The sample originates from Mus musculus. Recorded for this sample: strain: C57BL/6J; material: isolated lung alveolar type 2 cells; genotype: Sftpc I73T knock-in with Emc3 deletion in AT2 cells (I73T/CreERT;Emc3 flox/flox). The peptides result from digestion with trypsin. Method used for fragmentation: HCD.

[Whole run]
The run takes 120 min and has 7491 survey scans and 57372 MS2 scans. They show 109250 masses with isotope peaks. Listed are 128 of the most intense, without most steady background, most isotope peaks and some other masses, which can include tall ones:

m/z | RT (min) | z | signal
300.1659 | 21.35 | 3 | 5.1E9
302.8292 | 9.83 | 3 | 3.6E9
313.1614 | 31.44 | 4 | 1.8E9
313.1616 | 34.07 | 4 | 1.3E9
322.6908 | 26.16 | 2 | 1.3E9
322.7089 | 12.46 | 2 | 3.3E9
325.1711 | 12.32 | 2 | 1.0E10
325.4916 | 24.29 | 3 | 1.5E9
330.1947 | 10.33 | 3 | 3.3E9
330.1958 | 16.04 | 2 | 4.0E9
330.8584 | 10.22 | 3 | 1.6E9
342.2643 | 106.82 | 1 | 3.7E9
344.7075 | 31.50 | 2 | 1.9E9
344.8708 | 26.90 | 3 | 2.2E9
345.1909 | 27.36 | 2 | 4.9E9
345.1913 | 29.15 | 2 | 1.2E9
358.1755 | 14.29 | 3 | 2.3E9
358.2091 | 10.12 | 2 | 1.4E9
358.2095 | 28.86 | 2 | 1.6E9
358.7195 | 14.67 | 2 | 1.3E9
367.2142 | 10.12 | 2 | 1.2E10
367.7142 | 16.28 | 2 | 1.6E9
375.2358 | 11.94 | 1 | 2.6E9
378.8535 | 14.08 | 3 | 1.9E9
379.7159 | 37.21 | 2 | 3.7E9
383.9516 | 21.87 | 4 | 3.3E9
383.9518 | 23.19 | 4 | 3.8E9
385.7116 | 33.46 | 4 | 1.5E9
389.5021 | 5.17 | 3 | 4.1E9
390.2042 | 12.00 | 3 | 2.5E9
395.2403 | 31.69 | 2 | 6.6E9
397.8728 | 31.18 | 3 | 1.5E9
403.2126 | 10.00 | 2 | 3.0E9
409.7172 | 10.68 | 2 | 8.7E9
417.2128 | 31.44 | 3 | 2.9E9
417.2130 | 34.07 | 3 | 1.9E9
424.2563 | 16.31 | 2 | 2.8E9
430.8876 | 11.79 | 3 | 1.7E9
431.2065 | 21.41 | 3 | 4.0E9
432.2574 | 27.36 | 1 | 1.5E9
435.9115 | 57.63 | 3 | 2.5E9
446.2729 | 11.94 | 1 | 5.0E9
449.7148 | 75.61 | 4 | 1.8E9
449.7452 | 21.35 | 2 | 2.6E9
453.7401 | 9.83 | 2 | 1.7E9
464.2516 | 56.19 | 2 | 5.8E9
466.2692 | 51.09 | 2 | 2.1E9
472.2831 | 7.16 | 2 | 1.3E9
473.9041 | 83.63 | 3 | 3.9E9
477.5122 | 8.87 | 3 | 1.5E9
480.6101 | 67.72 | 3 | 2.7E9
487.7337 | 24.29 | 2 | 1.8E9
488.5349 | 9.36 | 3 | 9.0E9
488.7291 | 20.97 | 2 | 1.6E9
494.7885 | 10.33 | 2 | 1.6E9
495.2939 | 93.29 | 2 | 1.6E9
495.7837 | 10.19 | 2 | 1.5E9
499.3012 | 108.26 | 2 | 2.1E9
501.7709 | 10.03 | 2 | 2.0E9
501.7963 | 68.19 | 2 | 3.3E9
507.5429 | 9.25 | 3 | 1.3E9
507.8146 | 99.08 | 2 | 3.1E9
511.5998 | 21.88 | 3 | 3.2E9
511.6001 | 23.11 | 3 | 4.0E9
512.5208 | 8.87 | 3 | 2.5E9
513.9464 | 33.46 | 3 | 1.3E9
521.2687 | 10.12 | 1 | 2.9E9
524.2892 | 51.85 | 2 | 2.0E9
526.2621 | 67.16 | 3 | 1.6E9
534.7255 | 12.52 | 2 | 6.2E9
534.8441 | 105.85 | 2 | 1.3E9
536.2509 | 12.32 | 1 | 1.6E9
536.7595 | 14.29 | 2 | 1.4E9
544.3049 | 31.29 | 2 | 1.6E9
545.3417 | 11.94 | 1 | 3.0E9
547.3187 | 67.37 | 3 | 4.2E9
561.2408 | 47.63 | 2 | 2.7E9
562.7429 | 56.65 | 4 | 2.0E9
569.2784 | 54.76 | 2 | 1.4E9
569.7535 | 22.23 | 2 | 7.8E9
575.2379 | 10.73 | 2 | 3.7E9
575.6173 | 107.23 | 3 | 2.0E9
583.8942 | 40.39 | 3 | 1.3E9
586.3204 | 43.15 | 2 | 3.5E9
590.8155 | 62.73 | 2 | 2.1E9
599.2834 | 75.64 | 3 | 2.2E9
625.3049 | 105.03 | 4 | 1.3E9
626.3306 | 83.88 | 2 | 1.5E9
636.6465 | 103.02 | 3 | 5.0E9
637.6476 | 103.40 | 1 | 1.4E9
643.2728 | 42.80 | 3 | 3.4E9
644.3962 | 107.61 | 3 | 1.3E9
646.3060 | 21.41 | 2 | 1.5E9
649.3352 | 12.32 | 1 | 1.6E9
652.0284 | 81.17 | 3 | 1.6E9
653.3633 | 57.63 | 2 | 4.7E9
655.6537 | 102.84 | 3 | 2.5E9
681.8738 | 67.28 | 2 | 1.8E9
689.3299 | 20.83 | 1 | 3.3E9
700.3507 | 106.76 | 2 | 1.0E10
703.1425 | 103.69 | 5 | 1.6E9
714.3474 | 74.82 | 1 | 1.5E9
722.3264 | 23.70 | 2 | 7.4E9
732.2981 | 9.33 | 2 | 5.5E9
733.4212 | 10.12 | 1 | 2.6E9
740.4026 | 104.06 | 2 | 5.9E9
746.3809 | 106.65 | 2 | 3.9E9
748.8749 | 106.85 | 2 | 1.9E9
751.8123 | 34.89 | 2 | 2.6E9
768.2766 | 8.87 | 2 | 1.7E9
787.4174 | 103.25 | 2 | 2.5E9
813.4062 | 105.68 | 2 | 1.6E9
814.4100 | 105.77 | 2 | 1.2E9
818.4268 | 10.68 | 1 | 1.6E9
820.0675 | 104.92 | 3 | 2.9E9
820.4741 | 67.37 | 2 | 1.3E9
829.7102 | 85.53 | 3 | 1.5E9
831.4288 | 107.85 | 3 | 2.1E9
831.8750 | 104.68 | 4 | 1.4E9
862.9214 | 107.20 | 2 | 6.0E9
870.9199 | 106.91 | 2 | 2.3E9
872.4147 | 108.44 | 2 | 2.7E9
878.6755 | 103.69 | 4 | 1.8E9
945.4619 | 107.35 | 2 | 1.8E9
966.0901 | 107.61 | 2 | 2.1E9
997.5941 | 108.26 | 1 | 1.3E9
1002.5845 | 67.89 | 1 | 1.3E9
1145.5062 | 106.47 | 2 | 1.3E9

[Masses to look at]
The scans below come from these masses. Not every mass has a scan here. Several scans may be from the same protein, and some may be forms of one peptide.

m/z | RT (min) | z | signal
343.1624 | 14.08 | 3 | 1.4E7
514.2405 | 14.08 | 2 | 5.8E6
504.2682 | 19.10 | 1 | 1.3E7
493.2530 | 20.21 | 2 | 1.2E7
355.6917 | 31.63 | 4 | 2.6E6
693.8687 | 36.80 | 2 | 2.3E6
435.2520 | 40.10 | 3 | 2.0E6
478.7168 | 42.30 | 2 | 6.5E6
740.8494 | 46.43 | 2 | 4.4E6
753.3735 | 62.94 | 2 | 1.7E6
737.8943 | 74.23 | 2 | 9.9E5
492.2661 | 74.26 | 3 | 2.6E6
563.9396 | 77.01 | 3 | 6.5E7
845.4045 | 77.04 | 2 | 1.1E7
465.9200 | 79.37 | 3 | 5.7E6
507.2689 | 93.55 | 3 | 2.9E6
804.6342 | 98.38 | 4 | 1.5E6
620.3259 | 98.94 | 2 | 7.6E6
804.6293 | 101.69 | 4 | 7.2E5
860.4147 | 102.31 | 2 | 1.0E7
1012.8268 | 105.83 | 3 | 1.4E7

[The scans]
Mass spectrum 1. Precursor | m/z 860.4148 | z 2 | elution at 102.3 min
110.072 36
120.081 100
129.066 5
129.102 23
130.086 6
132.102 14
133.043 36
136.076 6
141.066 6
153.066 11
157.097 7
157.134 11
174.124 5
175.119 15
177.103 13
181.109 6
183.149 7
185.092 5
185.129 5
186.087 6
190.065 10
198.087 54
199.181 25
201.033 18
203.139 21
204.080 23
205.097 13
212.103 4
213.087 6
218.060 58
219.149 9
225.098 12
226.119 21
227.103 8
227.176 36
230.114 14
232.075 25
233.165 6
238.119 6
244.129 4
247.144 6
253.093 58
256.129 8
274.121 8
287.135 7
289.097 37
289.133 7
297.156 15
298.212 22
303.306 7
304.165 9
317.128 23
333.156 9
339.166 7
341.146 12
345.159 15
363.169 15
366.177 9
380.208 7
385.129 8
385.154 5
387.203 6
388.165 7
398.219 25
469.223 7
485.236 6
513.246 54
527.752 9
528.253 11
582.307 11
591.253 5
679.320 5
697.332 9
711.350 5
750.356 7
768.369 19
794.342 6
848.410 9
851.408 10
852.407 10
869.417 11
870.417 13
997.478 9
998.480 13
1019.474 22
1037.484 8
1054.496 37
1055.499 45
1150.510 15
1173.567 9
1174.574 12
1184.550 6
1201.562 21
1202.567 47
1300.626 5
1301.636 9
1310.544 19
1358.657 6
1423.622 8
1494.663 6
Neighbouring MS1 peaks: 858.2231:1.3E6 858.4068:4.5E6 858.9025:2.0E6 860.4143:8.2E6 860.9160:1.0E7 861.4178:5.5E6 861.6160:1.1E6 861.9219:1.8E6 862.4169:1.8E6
Fragment ions: immonium F (120.081), b4 (513.246), b10 M+1 (1055.499), b10 (1054.496), internal-GC(+57.02)A (289.097), immonium C(cam) (133.043), immonium H (110.072), b3 (398.219), internal-VGC(+57.02) (317.128), y2 (203.139), b11 (1201.562), b7 (768.369), y3-H2O (345.159), y3 (363.169), y1 (132.102), a11 M+1 (1174.574), b8 (869.417), y8 (851.408), y8 M+1 (852.407), b9 (997.478), b6 (697.332), internal-GFV (304.165), internal-LHD (366.177), b10++ (527.752), internal-QGF (333.156), a11 (1173.567), internal-PSA (256.129), internal-VGC(+57.02)A (388.165), b3-H2O (380.208), internal-TQG (287.135), b7-H2O (750.356), a2 (233.165), internal-PSATQ (485.236), internal-PSA-H2O (238.119), y2-H2O (185.129), b12 (1300.626)
Best hit: FLHDPSATQGFVGC(+57.02)AL (99%)
From: Methanethiol oxidase (Selenbp1, P17563) (or a close relative)

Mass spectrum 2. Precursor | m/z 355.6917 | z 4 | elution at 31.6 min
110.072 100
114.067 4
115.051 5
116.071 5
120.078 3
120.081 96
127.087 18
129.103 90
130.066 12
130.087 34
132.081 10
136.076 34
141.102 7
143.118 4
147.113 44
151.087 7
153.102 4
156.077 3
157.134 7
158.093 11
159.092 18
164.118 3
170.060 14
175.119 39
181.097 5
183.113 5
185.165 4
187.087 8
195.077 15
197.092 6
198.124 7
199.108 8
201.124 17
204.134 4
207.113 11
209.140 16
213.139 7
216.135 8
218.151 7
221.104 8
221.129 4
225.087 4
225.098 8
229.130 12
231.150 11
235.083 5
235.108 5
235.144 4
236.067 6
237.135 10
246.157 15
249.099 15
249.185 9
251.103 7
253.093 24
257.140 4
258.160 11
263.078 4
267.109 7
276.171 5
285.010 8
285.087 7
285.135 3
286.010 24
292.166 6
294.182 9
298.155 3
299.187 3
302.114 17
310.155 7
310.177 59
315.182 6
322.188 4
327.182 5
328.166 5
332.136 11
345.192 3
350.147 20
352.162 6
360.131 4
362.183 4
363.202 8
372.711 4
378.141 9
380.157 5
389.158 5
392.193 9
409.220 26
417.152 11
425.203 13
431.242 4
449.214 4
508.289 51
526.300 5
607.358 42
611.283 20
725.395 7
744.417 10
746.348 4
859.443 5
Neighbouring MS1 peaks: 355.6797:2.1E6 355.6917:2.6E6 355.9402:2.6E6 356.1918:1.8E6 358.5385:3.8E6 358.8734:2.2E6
Fragment ions: immonium H (110.072), immonium F (120.081), y4 (508.289), y5 (607.358), y1 (175.119), immonium Y (136.076), y3 (409.220), internal-PDH (350.147), y2 (246.157), y2-NH3 (229.130), y1-NH3 (158.093), y6 (744.417), y3-NH3 (392.193), b3 (363.202), b2-NH3 (199.108), b2 (216.135), b2-H2O (198.124), internal-DHV (352.162), y7 (859.443), internal-PDHV (449.214), y6++ (372.711), b3-H2O (345.192)
Best hit: KSFTPDHVVYAR (99%)
From: Caveolae-associated protein 1 (Cavin1, O54724)

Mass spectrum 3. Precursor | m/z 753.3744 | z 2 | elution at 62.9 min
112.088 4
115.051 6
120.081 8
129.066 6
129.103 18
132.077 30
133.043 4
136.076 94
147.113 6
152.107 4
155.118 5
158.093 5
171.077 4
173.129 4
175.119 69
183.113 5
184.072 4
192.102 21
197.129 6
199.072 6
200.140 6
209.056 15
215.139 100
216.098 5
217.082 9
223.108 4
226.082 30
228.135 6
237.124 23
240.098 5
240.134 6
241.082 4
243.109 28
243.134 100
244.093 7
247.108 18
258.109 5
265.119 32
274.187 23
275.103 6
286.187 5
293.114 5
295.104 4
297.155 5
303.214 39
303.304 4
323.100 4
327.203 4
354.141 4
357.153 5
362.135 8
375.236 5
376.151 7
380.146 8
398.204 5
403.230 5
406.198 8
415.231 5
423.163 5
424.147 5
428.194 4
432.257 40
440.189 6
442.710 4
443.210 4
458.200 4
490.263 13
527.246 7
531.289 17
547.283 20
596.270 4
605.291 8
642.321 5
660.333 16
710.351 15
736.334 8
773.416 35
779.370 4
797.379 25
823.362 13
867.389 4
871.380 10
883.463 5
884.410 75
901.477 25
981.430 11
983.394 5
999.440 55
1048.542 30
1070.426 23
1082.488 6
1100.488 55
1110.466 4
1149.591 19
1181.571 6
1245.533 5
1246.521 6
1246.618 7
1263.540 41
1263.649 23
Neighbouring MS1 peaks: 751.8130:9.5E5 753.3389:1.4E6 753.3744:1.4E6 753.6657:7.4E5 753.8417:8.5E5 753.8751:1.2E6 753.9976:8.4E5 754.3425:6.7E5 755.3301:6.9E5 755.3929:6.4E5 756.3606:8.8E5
Fragment ions: y1 (175.119), y6 (773.416), b2-NH3 (226.082), y8 (1048.542), b2 (243.109), y7 (901.477), y2 (274.187), y9 (1149.591), y4 (531.289), y5 (660.333), internal-TFQL (490.263), immonium F (120.081), y10-NH3 (1246.618), b4-H2O (440.189), y7-H2O (883.463), y1-NH3 (158.093), y3 (403.230), y5-H2O (642.321), b3 (357.153), immonium R-NH3 (112.088), b4 (458.200)
Best hit: NQNTFQLEQEVR (99%)
From: Testis specific 10 (Tsga10, A0A668KLF4)

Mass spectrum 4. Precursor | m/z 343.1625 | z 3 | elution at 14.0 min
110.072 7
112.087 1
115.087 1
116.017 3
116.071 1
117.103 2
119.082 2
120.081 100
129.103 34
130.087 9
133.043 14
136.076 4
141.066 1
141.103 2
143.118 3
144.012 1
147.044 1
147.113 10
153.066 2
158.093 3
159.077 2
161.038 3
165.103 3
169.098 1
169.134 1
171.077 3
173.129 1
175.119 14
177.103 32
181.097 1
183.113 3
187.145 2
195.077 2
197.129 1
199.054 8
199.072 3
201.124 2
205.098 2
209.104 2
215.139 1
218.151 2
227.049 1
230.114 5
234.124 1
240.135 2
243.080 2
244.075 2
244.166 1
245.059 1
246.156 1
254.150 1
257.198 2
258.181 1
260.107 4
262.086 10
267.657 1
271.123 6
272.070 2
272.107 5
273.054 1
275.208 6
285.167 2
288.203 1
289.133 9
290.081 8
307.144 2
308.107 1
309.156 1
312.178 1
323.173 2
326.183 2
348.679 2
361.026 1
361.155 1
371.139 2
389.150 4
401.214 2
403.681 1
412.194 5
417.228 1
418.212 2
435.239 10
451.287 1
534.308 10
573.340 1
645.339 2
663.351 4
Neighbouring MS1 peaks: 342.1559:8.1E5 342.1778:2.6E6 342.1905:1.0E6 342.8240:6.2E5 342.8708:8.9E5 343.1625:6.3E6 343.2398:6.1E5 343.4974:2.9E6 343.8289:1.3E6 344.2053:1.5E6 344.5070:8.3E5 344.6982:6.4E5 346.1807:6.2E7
Fragment ions: immonium F (120.081), y1-H2O (129.103), a2 (177.103), immonium C(cam) (133.043), internal-C(+57.02)E-CO (262.086), y3 (435.239), y1 (147.113), y4 (534.308), y1-NH3 (130.087), internal-C(+57.02)K (289.133), internal-C(+57.02)E (290.081), y2 (275.208), y6++ (412.194), internal-C(+57.02)EV (389.150), internal-VC(+57.02) (260.107), y5 (663.351), y5-H2O++ (323.173), internal-C(+57.02)EV-H2O (371.139), y2-H2O (257.198), y5-H2O (645.339), y3-NH3 (418.212), internal-C(+57.02)E-H2O (272.070), b2 (205.098), y4++ (267.657), y6-NH3++ (403.681), y3-H2O (417.228), y2-NH3 (258.181), internal-FC(+57.02) (308.107)
Best hit: GFC(+57.02)EVC(+57.02)KK (99%)
From: Prosaposin (Psap, Q61207)

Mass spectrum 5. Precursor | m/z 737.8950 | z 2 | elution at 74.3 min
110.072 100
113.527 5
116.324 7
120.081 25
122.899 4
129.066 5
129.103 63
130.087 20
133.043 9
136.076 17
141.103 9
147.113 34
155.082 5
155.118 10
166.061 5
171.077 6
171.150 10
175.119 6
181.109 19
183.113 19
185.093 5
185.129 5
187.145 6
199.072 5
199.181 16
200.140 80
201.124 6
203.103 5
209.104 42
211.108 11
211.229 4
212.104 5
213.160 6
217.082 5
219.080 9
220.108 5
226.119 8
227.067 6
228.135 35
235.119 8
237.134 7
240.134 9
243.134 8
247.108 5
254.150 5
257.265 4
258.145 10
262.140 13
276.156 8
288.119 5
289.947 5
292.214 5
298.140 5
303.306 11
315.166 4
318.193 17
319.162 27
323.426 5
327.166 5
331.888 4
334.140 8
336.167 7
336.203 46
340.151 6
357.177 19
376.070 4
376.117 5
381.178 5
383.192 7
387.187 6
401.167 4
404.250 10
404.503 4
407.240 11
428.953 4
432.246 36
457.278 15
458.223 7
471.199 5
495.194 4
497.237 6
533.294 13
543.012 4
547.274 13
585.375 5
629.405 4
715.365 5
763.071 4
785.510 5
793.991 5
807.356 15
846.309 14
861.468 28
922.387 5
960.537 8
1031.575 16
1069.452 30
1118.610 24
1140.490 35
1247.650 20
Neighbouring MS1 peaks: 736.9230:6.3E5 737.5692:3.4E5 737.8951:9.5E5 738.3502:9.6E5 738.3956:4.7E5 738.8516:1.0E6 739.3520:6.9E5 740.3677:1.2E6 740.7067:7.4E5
Fragment ions: a2 (200.140), y1-H2O (129.103), b2 (228.135), y1 (147.113), y7 (861.468), y10 (1118.610), y1-NH3 (130.087), y11 (1247.650), b3 (357.177), y9 (1031.575), y4 (533.294), b2-NH3 (211.108), y2-H2O (258.145), y3 (404.250), y2 (276.156), y8 (960.537), internal-SQIE (458.223), b5-H2O (497.237), internal-EKE (387.187), b3-NH3 (340.151), internal-ESA (288.119), internal-VSQ (315.166)
Best hit: NLESAVSQIEKEK (99%)
From: Rho-associated protein kinase 1 (Rock1, P70335)

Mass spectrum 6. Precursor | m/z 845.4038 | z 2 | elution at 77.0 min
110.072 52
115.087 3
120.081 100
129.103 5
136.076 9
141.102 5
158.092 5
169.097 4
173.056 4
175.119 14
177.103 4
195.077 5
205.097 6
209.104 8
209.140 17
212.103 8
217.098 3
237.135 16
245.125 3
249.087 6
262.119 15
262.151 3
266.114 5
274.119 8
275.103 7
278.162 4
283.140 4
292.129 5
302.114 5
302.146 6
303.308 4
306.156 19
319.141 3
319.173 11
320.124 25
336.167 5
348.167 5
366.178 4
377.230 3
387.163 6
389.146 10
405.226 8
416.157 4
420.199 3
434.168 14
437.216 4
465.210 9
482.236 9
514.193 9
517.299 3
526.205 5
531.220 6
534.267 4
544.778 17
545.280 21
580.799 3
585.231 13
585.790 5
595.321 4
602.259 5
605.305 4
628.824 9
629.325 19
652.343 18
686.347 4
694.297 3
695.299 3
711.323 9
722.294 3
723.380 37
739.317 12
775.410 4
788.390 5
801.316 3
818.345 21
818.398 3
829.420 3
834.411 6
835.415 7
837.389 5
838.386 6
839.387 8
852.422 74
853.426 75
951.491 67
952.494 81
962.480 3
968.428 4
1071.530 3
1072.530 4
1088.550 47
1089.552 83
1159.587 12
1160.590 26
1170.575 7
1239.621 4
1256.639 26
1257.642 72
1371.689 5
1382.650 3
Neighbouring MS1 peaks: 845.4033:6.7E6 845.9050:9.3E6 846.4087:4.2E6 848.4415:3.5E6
Fragment ions: immonium F (120.081), y8 M+1 (853.426), y8 (852.422), y9 (951.491), immonium H (110.072), y10 (1088.550), y7 (723.380), y12 (1256.639), b3 (320.124), y10++ M+1 (545.280), internal-PAH (306.156), y6 (652.343), y10++ (544.778), internal-HV-CO (209.140), internal-HV (237.135), internal-FN (262.119), b4 (434.168), y1 (175.119), b6-NH3 (585.231), b7 (739.317), y11 (1159.587), y3 (319.173), b5-NH3 (514.193), a7 (711.323), y4 (482.236), immonium Y (136.076), y12++ (628.824), y4-NH3 (465.210), internal-NP (212.103), internal-AH (209.104), internal-PAHV (405.226), y8-H2O M+1 (835.415), b8 (838.386), y8-H2O (834.411), y3-NH3 (302.146), internal-GF (205.097), b5 (531.220), b3-H2O (302.114), y1-NH3 (158.092), b6 (602.259), a3 (292.129), internal-PA-CO (141.102), internal-HVE-H2O (348.167), b2 (173.056), b4-H2O (416.157), internal-NPA (283.140), y5 (595.321), internal-PAHVE (534.267), internal-GF-CO (177.103), internal-AHVE (437.216), y10-NH3 M+1 (1072.530), internal-PAHVEA (605.305), internal-HVE (366.178), internal-PA (169.097), y12-NH3 (1239.621), y2-NH3 (245.125), internal-GFN (319.141), b7-NH3 (722.294), y10-NH3 (1071.530), internal-NPAH (420.199), y2 (262.151)
Best hit: DGFNPAHVEAGLYGSR (99%)
From: Methanethiol oxidase (Selenbp1, P17563) (or a close relative)

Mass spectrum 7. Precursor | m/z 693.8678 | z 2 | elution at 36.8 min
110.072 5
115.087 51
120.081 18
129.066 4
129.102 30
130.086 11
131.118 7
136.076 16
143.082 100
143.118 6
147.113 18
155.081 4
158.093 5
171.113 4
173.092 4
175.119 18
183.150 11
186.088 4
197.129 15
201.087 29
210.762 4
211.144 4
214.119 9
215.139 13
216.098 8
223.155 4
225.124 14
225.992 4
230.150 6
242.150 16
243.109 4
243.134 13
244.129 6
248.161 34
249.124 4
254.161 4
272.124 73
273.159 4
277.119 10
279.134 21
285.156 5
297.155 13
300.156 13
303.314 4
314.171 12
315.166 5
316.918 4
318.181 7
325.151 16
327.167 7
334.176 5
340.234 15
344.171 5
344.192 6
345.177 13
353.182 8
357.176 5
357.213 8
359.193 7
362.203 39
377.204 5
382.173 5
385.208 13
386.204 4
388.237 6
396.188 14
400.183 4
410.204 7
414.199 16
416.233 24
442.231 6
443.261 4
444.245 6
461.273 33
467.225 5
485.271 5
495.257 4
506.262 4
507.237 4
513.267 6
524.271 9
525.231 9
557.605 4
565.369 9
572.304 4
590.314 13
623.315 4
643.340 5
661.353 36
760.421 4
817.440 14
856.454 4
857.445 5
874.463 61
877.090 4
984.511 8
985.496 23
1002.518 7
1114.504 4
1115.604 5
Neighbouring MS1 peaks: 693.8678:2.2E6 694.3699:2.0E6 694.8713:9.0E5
Fragment ions: b2 (143.082), b3 (272.124), y9 (874.463), a2 (115.087), y3 (362.203), y6 (661.353), y2 (248.161), y4 (461.273), y1-H2O (129.102), internal-AE (201.087), y10-NH3 (985.496), y1 (147.113), internal-AEVN (414.199), internal-LQ (242.150), y8 (817.440), internal-EL-H2O (225.124), y5 (590.314), internal-EL (243.134), y3-NH3 (345.177), internal-EL-CO (215.139), internal-VAE (300.156), internal-VNT-H2O (297.155), b4 (385.208), internal-AEL (314.171), y1-NH3 (130.086), internal-VN (214.119), y10-H2O (984.511), a4 (357.213), internal-NT (216.098), y10 (1002.518), internal-VA-CO (143.118), y2-H2O (230.150), a3 (244.129), y3-H2O (344.192), b5 (513.267), internal-AELQ (442.231), y4-NH3 (444.245), y6-H2O (643.340), internal-GGVA (285.156), internal-VNT (315.166), internal-QG-CO (158.093), y11 (1115.604), internal-GVAE (357.176), a5 (485.271), internal-VA (171.113), b5-H2O (495.257), y9-H2O (856.454), internal-QG (186.088), y7 (760.421), internal-AE-CO (173.092), internal-QGG (243.109), y5-H2O (572.304), y4-H2O (443.261)
Best hit: AAELQGGVAEVNTK (99%)
From: Testis specific 10 (Tsga10, A0A668KLF4)

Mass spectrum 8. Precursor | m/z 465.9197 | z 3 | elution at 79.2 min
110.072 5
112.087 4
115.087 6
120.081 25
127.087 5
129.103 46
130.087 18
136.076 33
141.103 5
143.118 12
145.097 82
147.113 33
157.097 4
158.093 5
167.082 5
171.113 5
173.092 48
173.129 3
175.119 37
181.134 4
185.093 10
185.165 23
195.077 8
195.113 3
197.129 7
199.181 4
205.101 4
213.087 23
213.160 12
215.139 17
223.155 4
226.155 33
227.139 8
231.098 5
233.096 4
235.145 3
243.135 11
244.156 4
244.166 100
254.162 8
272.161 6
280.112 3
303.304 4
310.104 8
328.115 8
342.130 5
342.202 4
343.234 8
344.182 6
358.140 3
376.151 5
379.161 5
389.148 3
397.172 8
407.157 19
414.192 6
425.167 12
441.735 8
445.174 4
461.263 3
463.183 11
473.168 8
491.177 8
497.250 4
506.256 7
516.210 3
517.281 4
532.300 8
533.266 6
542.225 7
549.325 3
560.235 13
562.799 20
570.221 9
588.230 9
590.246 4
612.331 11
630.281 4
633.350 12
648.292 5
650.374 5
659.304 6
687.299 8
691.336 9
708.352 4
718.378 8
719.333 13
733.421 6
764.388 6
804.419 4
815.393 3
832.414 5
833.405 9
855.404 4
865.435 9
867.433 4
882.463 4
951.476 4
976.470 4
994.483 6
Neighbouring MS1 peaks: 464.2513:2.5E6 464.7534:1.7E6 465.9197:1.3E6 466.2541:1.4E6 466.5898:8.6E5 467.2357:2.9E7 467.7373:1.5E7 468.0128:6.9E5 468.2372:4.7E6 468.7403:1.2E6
Fragment ions: a3 (244.166), a2 (145.097), b2 (173.092), y1 (175.119), immonium F (120.081), y9++ (562.799), y5-NH3 (633.350), internal-ETMT (463.183), y10++ (612.331), y7-NH3 (865.435), y4-NH3 (532.300), y7++ (441.735), y8++ (506.256), y8-NH3 (994.483), b3 (272.161), y6-NH3 (764.388), internal-LET (344.182), y5 (650.374), y1-NH3 (158.093), internal-VLE (342.202), y8-H2O++ (497.250), immonium R-NH3 (112.087), y7 (882.463), y3-NH3 (461.263), y4 (549.325)
Best hit: TAVLETMTAFRR (99%)
From: Delta-aminolevulinic acid dehydratase (Alad, P10518)

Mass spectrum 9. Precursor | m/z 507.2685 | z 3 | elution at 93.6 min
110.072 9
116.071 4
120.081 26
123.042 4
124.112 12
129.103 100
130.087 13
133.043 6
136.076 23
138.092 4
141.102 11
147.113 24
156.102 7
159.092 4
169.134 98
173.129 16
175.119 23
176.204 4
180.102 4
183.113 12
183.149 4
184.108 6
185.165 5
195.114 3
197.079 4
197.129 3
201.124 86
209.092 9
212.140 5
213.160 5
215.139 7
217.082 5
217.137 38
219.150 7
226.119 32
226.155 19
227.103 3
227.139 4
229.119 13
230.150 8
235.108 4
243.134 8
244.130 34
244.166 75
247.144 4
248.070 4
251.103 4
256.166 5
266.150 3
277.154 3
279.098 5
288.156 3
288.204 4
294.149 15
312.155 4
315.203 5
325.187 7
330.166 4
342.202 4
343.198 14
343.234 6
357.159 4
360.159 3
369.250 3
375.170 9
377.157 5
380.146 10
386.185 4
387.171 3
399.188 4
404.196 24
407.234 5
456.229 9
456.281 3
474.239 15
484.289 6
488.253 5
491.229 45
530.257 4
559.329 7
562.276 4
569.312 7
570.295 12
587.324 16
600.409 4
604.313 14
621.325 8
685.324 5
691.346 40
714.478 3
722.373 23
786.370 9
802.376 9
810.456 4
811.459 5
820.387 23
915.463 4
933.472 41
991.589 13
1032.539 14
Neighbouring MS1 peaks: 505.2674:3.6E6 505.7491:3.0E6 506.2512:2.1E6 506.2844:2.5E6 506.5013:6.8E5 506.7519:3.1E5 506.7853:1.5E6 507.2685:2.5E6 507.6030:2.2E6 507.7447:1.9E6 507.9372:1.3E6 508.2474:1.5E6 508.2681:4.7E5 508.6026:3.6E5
Fragment ions: y1-H2O (129.103), y2 (244.166), y4 (491.229), y8 (933.472), y6 (691.346), a2 (217.137), y3 (404.196), y1 (147.113), y7 (820.387), y2-H2O (226.155), b5 (587.324), y5-NH3++ (294.149), internal-MDKV (474.239), y9 (1032.539), y5 (604.313), internal-DKV (343.198), y1-NH3 (130.087), b5-NH3 (570.295), internal-MDK (375.170), y7-H2O (802.376), b5-H2O (569.312), a5 (559.329), immonium C(cam) (133.043), b4 (488.253), y8-H2O (915.463), internal-LES (330.166), internal-LES-H2O (312.155), y2-NH3 (227.139), y3-H2O (386.185), internal-VLE (342.202), y3-NH3 (387.171), b3 (360.159), internal-DKVL (456.281), internal-SLS (288.156)
Best hit: LMDKVLESLSC(+57.02)PK (98%)
From: GDH/6PGL endoplasmic bifunctional protein (H6pd, Q8CFX1)

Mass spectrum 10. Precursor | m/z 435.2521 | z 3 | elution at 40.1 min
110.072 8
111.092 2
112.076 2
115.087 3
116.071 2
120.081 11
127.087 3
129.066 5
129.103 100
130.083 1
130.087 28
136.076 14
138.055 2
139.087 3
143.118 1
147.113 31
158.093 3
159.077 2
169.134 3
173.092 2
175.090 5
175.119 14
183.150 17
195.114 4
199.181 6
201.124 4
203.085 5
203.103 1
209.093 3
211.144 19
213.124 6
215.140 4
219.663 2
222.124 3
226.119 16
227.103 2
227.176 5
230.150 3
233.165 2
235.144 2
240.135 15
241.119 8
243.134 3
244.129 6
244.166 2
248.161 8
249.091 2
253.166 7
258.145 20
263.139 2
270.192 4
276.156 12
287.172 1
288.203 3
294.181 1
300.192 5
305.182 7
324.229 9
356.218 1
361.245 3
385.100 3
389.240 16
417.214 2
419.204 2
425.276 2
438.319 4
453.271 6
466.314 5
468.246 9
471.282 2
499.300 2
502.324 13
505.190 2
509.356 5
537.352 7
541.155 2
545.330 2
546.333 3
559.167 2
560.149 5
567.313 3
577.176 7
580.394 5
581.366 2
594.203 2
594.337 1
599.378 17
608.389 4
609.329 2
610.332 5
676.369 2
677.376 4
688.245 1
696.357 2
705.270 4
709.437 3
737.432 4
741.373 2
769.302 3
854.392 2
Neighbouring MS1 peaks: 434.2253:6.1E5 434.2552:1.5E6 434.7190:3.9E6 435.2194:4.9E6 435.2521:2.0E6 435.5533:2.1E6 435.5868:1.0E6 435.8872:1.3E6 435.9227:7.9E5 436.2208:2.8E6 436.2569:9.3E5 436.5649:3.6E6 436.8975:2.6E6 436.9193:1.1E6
Fragment ions: y1-H2O (129.103), y1 (147.113), y1-NH3 (130.087), b3-H2O++ (175.119), immonium Y (136.076), y4 (468.246), y2 (248.161), b5 (537.352), b2-NH3 (253.166), y3 (305.182), a5 (509.356), b4 (466.314), a6 (580.394), b6 (608.389), b7 (737.432), b2 (270.192), a4 (438.319), y5 (567.313), y2-H2O (230.150), b2-NH3++ (127.087), a7 (709.437), y2-NH3++ (116.071), y6 (696.357), y3-H2O (287.172)
Best hit: LRPVAAEVYGTK (99%)
From: Lactotransferrin (Ltf, P08071)

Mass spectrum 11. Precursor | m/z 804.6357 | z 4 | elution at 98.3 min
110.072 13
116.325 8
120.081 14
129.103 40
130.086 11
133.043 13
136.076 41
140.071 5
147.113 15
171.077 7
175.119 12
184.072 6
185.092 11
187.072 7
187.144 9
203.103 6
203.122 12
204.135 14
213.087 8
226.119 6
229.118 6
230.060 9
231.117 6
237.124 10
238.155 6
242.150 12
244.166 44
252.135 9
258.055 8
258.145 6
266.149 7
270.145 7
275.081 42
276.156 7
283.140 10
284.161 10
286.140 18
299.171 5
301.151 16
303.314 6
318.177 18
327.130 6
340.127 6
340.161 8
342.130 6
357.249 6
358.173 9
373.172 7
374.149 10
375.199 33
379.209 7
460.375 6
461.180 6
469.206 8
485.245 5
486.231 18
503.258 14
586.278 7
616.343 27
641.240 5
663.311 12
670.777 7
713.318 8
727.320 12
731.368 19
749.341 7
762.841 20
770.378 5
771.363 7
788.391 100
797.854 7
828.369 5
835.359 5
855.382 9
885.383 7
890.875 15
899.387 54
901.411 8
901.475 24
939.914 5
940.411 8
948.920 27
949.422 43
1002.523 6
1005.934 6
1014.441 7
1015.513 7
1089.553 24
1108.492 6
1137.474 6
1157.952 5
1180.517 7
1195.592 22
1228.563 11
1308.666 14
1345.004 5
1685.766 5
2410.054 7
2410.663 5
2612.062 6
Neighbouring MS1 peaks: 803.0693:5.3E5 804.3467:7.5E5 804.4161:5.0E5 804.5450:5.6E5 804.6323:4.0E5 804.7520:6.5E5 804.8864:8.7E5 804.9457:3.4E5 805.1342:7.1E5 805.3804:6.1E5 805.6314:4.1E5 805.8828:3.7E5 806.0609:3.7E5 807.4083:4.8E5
Fragment ions: y8 (788.391), b16++ (899.387), b17++ M+1 (949.422), b2 (275.081), y1-H2O (129.103), y4 (375.199), b17++ (948.920), y6 (616.343), y11 (1089.553), y9 (901.475), b13++ (762.841), y7 (731.368), internal-GEV (286.140), y5-NH3 (486.231), y3 (318.177), y3-NH3 (301.151), b16-NH3++ (890.875), y1 (147.113), y2 (204.135), y5 (503.258), a1 (133.043), immonium H (110.072), internal-VM-CO (203.122), b12++ (727.320), internal-LQ (242.150), y1-NH3 (130.086), b3 (374.149), y4-NH3 (358.173), b7 (855.382), y5++ (252.135), b2-NH3 (258.055), b17-NH3++ (940.411), b10 (1180.517), b11++ (670.777), internal-SGEV (373.172), b18++ (1014.441), y8-NH3 (771.363), internal-GE (187.072), internal-VM (231.117), internal-EV (229.118), b4 (461.180), y10 (1002.523), b18-NH3++ (1005.934), y8-H2O (770.378), internal-LQG (299.171), b17-H2O++ (939.914)
Best hit: C(+57.02)NVSSLH(+57.02)TSHC(+57.02)LASGEVMVSTLGDLQGNGK (35%)
From: Methanethiol oxidase (Selenbp1, P17563), if the peptide is right

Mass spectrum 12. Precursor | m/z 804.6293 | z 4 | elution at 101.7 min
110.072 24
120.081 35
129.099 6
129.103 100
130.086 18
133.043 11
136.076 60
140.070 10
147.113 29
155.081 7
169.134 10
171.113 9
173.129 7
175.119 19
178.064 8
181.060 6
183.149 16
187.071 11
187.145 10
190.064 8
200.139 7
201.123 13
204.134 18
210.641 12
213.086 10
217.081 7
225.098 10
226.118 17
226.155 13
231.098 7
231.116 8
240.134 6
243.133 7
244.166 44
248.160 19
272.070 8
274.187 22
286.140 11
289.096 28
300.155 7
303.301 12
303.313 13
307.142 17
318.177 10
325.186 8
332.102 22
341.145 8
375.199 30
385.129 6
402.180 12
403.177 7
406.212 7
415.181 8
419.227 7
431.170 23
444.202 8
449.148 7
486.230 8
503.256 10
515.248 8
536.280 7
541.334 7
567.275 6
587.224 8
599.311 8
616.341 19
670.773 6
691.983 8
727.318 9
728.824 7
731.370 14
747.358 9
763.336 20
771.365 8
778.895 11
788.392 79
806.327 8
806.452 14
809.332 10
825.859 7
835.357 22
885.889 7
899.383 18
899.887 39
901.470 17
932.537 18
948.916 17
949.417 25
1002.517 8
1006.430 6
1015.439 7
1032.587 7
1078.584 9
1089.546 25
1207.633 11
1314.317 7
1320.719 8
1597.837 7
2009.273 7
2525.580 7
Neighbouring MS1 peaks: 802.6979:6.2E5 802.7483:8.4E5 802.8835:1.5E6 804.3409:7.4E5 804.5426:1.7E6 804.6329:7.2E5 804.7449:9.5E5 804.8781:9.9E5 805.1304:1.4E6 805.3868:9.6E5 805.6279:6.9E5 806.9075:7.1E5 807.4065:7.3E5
Fragment ions: y1-H2O (129.103), y8 (788.392), y4 (375.199), y1 (147.113), y11 (1089.546), b17++ M+1 (949.417), immonium H (110.072), b3 (431.170), b2 (332.102), y6 (616.341), y1-NH3 (130.086), b16++ (899.383), y2 (204.134), y9 (901.470), b17++ (948.916), y7 (731.370), immonium C(cam) (133.043), internal-GEV (286.140), y5 (503.256), y3 (318.177), b12++ (727.318), y5-NH3 (486.230), y8-NH3 (771.365), y10 (1002.517), y6-NH3 (599.311), a1 (190.064), b5-H2O (587.224), a3 (403.177), y11-H2O++ (536.280), y6-NH3++ (300.155), b15-H2O++ (825.859), b11++ (670.773), internal-SHC(+57.02) (385.129)
Best hit: (+57.02)-C(+57.02)NVSSLHTSHC(+57.02)LASGEVMVSTLGDLQGNGK (75%)
From: Methanethiol oxidase (Selenbp1, P17563), if the peptide is right

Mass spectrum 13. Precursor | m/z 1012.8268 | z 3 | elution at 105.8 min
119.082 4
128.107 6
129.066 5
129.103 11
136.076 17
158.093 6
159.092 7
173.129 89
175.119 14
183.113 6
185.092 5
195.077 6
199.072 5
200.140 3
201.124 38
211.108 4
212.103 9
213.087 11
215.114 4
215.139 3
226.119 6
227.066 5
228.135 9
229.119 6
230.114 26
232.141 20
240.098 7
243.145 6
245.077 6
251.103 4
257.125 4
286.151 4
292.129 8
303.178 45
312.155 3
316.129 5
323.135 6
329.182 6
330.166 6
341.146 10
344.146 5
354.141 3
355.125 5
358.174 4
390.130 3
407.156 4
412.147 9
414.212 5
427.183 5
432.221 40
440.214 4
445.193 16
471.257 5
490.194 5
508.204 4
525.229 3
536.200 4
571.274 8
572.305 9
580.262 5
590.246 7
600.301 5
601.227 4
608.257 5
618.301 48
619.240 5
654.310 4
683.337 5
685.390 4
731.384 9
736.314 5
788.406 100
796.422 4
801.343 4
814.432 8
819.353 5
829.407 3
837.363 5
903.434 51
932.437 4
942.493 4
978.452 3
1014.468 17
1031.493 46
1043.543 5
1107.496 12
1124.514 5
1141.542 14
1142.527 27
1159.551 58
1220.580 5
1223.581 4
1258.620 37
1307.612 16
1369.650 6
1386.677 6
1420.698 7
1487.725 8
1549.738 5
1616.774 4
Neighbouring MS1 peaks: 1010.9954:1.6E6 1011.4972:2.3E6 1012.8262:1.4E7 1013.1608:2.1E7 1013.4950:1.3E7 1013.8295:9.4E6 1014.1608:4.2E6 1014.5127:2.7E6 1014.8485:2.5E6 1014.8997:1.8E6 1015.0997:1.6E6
Fragment ions: y7 (788.406), a2 (173.129), y10 (1159.551), y8 (903.434), y5 (618.301), y9 (1031.493), y3 (303.178), y4 (432.221), b2 (201.124), y11 (1258.620), y10-NH3 (1142.527), internal-QT (230.114), y2 (232.141), y9-NH3 (1014.468), immonium Y (136.076), b11 (1307.612), b4 (445.193), y1 (175.119), y10-H2O (1141.542), internal-LN (228.135), y6 (731.384), internal-QT-H2O (212.103), internal-YQ (292.129), y10-H2O++ (571.274), y13 (1487.725), b12 (1420.698), immonium W (159.092), b5-H2O (590.246), b3 (330.166), b2-H2O (183.113), internal-NK (243.145), y12 (1386.677), internal-VE (229.119), y12-NH3 (1369.650), internal-TLN (329.182), internal-ED (245.077), y1-NH3 (158.093), b5 (608.257), b4-H2O (427.183), b7-H2O (819.353), b6 (736.314), internal-LNKD (471.257), internal-WE (316.129), a5 (580.262), b7 (837.363), internal-AG (129.066), y4-H2O (414.212), b13 (1549.738), internal-ED-H2O (227.066), internal-VED (344.146), internal-EDYQ (536.200), b8-H2O (932.437), y14 (1616.774), internal-NKD (358.174), internal-QQ (257.125), y2-NH3 (215.114), internal-DYQT (508.204), b11++ (654.310), internal-VE-H2O (211.108), internal-DYQ (407.156), y3-NH3 (286.151), internal-LN-CO (200.140), b3-H2O (312.155), internal-TL (215.139)
Best hit: TVEDYQTLNKDIETQVQQDGLWEAGR (99%)
From: GDH/6PGL endoplasmic bifunctional protein (H6pd, Q8CFX1)

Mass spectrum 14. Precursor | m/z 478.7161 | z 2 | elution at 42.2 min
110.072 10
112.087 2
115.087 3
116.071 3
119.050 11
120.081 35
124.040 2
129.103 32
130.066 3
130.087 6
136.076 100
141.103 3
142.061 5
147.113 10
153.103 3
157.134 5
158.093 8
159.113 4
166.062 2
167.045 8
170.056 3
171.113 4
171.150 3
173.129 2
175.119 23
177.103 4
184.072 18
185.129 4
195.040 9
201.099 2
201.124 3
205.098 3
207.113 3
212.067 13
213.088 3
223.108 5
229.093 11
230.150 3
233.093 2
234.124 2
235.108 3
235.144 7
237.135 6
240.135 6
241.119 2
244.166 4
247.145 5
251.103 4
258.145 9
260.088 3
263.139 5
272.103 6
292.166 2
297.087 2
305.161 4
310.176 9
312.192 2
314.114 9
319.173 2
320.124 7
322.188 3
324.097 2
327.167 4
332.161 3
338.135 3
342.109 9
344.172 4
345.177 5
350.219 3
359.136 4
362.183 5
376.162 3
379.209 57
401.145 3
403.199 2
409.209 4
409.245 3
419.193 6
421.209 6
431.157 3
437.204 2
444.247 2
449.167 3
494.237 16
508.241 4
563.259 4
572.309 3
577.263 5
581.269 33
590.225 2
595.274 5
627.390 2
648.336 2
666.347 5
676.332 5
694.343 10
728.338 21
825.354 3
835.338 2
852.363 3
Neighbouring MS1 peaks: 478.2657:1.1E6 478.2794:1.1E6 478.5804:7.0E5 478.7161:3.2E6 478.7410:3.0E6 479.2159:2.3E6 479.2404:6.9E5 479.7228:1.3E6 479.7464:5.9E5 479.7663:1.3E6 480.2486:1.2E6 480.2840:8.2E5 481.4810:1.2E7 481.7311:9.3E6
Fragment ions: y3 (379.209), immonium F (120.081), y5 (581.269), y1 (175.119), y6 (728.338), y4 (494.237), b2-NH3 (212.067), b2 (229.093), y1-NH3 (158.093), internal-DGF (320.124), y3-NH3 (362.183), b3-NH3 (359.136), y2-NH3 (305.161), y5-H2O (563.259), internal-SDG (260.088), y7-NH3 (825.354), y2 (322.188), b3 (376.162), immonium R-NH3 (112.087), a2 (201.099)
Best hit: NNFSDGFR (99%)
From: Phosphatidylinositol-3-phosphatase SAC1 (Sacm1l, Q9EP69)

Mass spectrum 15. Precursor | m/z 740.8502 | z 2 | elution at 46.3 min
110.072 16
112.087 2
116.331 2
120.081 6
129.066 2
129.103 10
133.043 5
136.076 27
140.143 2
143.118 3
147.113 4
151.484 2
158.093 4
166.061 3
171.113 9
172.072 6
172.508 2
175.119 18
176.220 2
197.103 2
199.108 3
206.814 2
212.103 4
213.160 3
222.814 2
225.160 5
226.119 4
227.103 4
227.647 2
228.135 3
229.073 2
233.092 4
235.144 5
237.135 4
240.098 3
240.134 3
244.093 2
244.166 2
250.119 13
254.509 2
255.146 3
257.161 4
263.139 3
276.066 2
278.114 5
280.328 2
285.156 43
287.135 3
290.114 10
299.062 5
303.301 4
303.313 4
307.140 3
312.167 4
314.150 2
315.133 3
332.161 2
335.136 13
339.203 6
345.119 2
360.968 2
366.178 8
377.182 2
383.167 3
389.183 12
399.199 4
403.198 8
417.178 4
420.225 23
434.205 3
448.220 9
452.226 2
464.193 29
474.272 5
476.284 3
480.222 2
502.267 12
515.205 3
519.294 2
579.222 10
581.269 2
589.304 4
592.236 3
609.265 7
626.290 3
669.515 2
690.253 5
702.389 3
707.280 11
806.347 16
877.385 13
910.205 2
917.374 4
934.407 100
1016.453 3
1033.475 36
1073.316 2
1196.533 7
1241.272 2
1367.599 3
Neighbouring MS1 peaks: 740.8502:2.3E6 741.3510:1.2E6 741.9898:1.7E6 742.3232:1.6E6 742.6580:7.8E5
Fragment ions: y8 (934.407), b3 (285.156), y9 (1033.475), y3 (464.193), immonium Y (136.076), a4 (420.225), y1 (175.119), y6 (806.347), y7 (877.385), internal-NY-CO (250.119), internal-GNY (335.136), y5 (707.280), y4 (579.222), b4 (448.220), b2 (171.113), y10 (1196.533), internal-GN (172.072), internal-YV-CO (235.144), y5-NH3 (690.253), internal-NY (278.114), immonium C(cam) (133.043), y8-NH3 (917.374), y1-NH3 (158.093), a3 (257.161), internal-VQ (228.135), internal-YV (263.139), y2-NH3 (287.135), internal-GNYV (434.205), a2 (143.118), y12 (1367.599), y9-NH3 (1016.453), internal-NYV (377.182), internal-QD (244.093), immonium R-NH3 (112.087), internal-GA (129.066), internal-DC(+57.02) (276.066)
Best hit: LGNYVGAVQDC(+57.02)ER (99%)
From: Small glutamine-rich tetratricopeptide repeat-containing protein alpha (Sgta, Q8BJU0)

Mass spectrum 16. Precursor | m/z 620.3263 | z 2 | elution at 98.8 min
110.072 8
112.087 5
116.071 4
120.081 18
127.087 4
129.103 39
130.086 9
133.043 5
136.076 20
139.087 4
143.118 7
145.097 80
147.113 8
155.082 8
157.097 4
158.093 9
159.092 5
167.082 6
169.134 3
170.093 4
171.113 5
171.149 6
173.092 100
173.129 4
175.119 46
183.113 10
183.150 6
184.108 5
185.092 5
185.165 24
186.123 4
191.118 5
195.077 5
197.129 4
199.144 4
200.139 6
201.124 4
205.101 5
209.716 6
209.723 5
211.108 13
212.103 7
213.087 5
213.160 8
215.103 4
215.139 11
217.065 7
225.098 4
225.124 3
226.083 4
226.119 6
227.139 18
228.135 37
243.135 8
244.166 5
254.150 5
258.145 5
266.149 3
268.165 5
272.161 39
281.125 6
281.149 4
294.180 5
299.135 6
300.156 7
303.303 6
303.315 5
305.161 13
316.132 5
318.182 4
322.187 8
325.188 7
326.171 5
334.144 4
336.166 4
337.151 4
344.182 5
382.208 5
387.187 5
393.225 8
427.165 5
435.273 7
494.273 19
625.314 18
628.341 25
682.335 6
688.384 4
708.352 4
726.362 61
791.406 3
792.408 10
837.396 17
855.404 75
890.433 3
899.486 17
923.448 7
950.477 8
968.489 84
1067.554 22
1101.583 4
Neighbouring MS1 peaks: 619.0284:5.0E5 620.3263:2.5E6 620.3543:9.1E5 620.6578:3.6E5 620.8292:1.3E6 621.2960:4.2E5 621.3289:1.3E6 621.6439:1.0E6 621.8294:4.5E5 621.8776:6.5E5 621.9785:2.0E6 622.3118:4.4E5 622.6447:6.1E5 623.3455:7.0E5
Compared with scan 8, the neutral mass is about 156.10 Da lighter. Shared peaks include that scan's b2, b3 and y1. Shifted by that mass: scan 8's y4 to 393.225 (y3 here), y5 to 494.273 (y4 here), y7 to 726.362 (y6 here).
Fragment ions: b2 (173.092), y8 (968.489), a2 (145.097), y7 (855.404), y6 (726.362), y1 (175.119), b3 (272.161), internal-VL-CO (185.165), y9 (1067.554), y4 (494.273), y5 (625.314), immonium F (120.081), y7-H2O (837.396), y2-NH3 (305.161), internal-LE-CO (215.139), y1-NH3 (158.093), y2 (322.187), b2-H2O (155.082), y8-H2O (950.477), internal-LE (243.135), y3 (393.225), internal-VL (213.160), internal-AV-CO (143.118), immonium R-NH3 (112.087), internal-LET (344.182), b3-H2O (254.150), internal-AV (171.113), internal-TMT-H2O (316.132), internal-LET-H2O (326.171), a3 (244.166), internal-TMT (334.144), y6-H2O (708.352), internal-LE-H2O (225.124)
Best hit: TAVLETMTAFR (99%)
From: Delta-aminolevulinic acid dehydratase (Alad, P10518)

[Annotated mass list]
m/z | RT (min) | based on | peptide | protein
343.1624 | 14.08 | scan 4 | GFC(+57.02)EVC(+57.02)KK | Psap
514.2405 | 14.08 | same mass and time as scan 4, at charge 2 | GFC(+57.02)EVC(+57.02)KK | Psap
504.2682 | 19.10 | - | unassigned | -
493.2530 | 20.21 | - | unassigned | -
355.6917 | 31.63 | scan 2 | KSFTPDHVVYAR | Cavin1
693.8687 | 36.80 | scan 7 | AAELQGGVAEVNTK | Tsga10
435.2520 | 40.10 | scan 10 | LRPVAAEVYGTK | Ltf
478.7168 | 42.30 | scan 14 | NNFSDGFR | Sacm1l
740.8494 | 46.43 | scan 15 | LGNYVGAVQDC(+57.02)ER | Sgta
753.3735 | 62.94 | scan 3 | NQNTFQLEQEVR | Tsga10
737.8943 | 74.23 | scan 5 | NLESAVSQIEKEK | Rock1
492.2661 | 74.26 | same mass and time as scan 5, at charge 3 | NLESAVSQIEKEK | Rock1
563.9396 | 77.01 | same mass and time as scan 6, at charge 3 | DGFNPAHVEAGLYGSR | Selenbp1 (or a close relative)
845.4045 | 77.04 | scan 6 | DGFNPAHVEAGLYGSR | Selenbp1 (or a close relative)
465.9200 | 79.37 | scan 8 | TAVLETMTAFRR | Alad
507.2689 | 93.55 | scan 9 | LMDKVLESLSC(+57.02)PK | H6pd
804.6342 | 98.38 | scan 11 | C(+57.02)NVSSLH(+57.02)TSHC(+57.02)LASGEVMVSTLGDLQGNGK (only a guess) | Selenbp1, if the peptide is right
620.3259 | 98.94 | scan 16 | TAVLETMTAFR | Alad
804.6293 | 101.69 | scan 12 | (+57.02)-C(+57.02)NVSSLHTSHC(+57.02)LASGEVMVSTLGDLQGNGK (uncertain) | Selenbp1, if the peptide is right
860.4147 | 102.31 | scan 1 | FLHDPSATQGFVGC(+57.02)AL | Selenbp1 (or a close relative)
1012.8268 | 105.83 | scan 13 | TVEDYQTLNKDIETQVQQDGLWEAGR | H6pd

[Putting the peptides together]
- Scans 1 and 6: 2 peptides of Methanethiol oxidase (Selenbp1, P17563). These scans cover residues 212-227 and 255-270 of its 472 residues. Each could also come from a close relative. Scans 11 and 12 may belong here too.
- Scans 3 and 7: 2 peptides of Testis specific 10 (Tsga10, A0A668KLF4). These scans cover residues 15-28 and 44-55 of its 781 residues.
- Scans 8 and 16: 2 peptides of Delta-aminolevulinic acid dehydratase (Alad, P10518). These scans cover residues 298-309 of its 330 residues.
- Scans 9 and 13: 2 peptides of GDH/6PGL endoplasmic bifunctional protein (H6pd, Q8CFX1). These scans cover residues 73-85 and 110-135 of its 789 residues.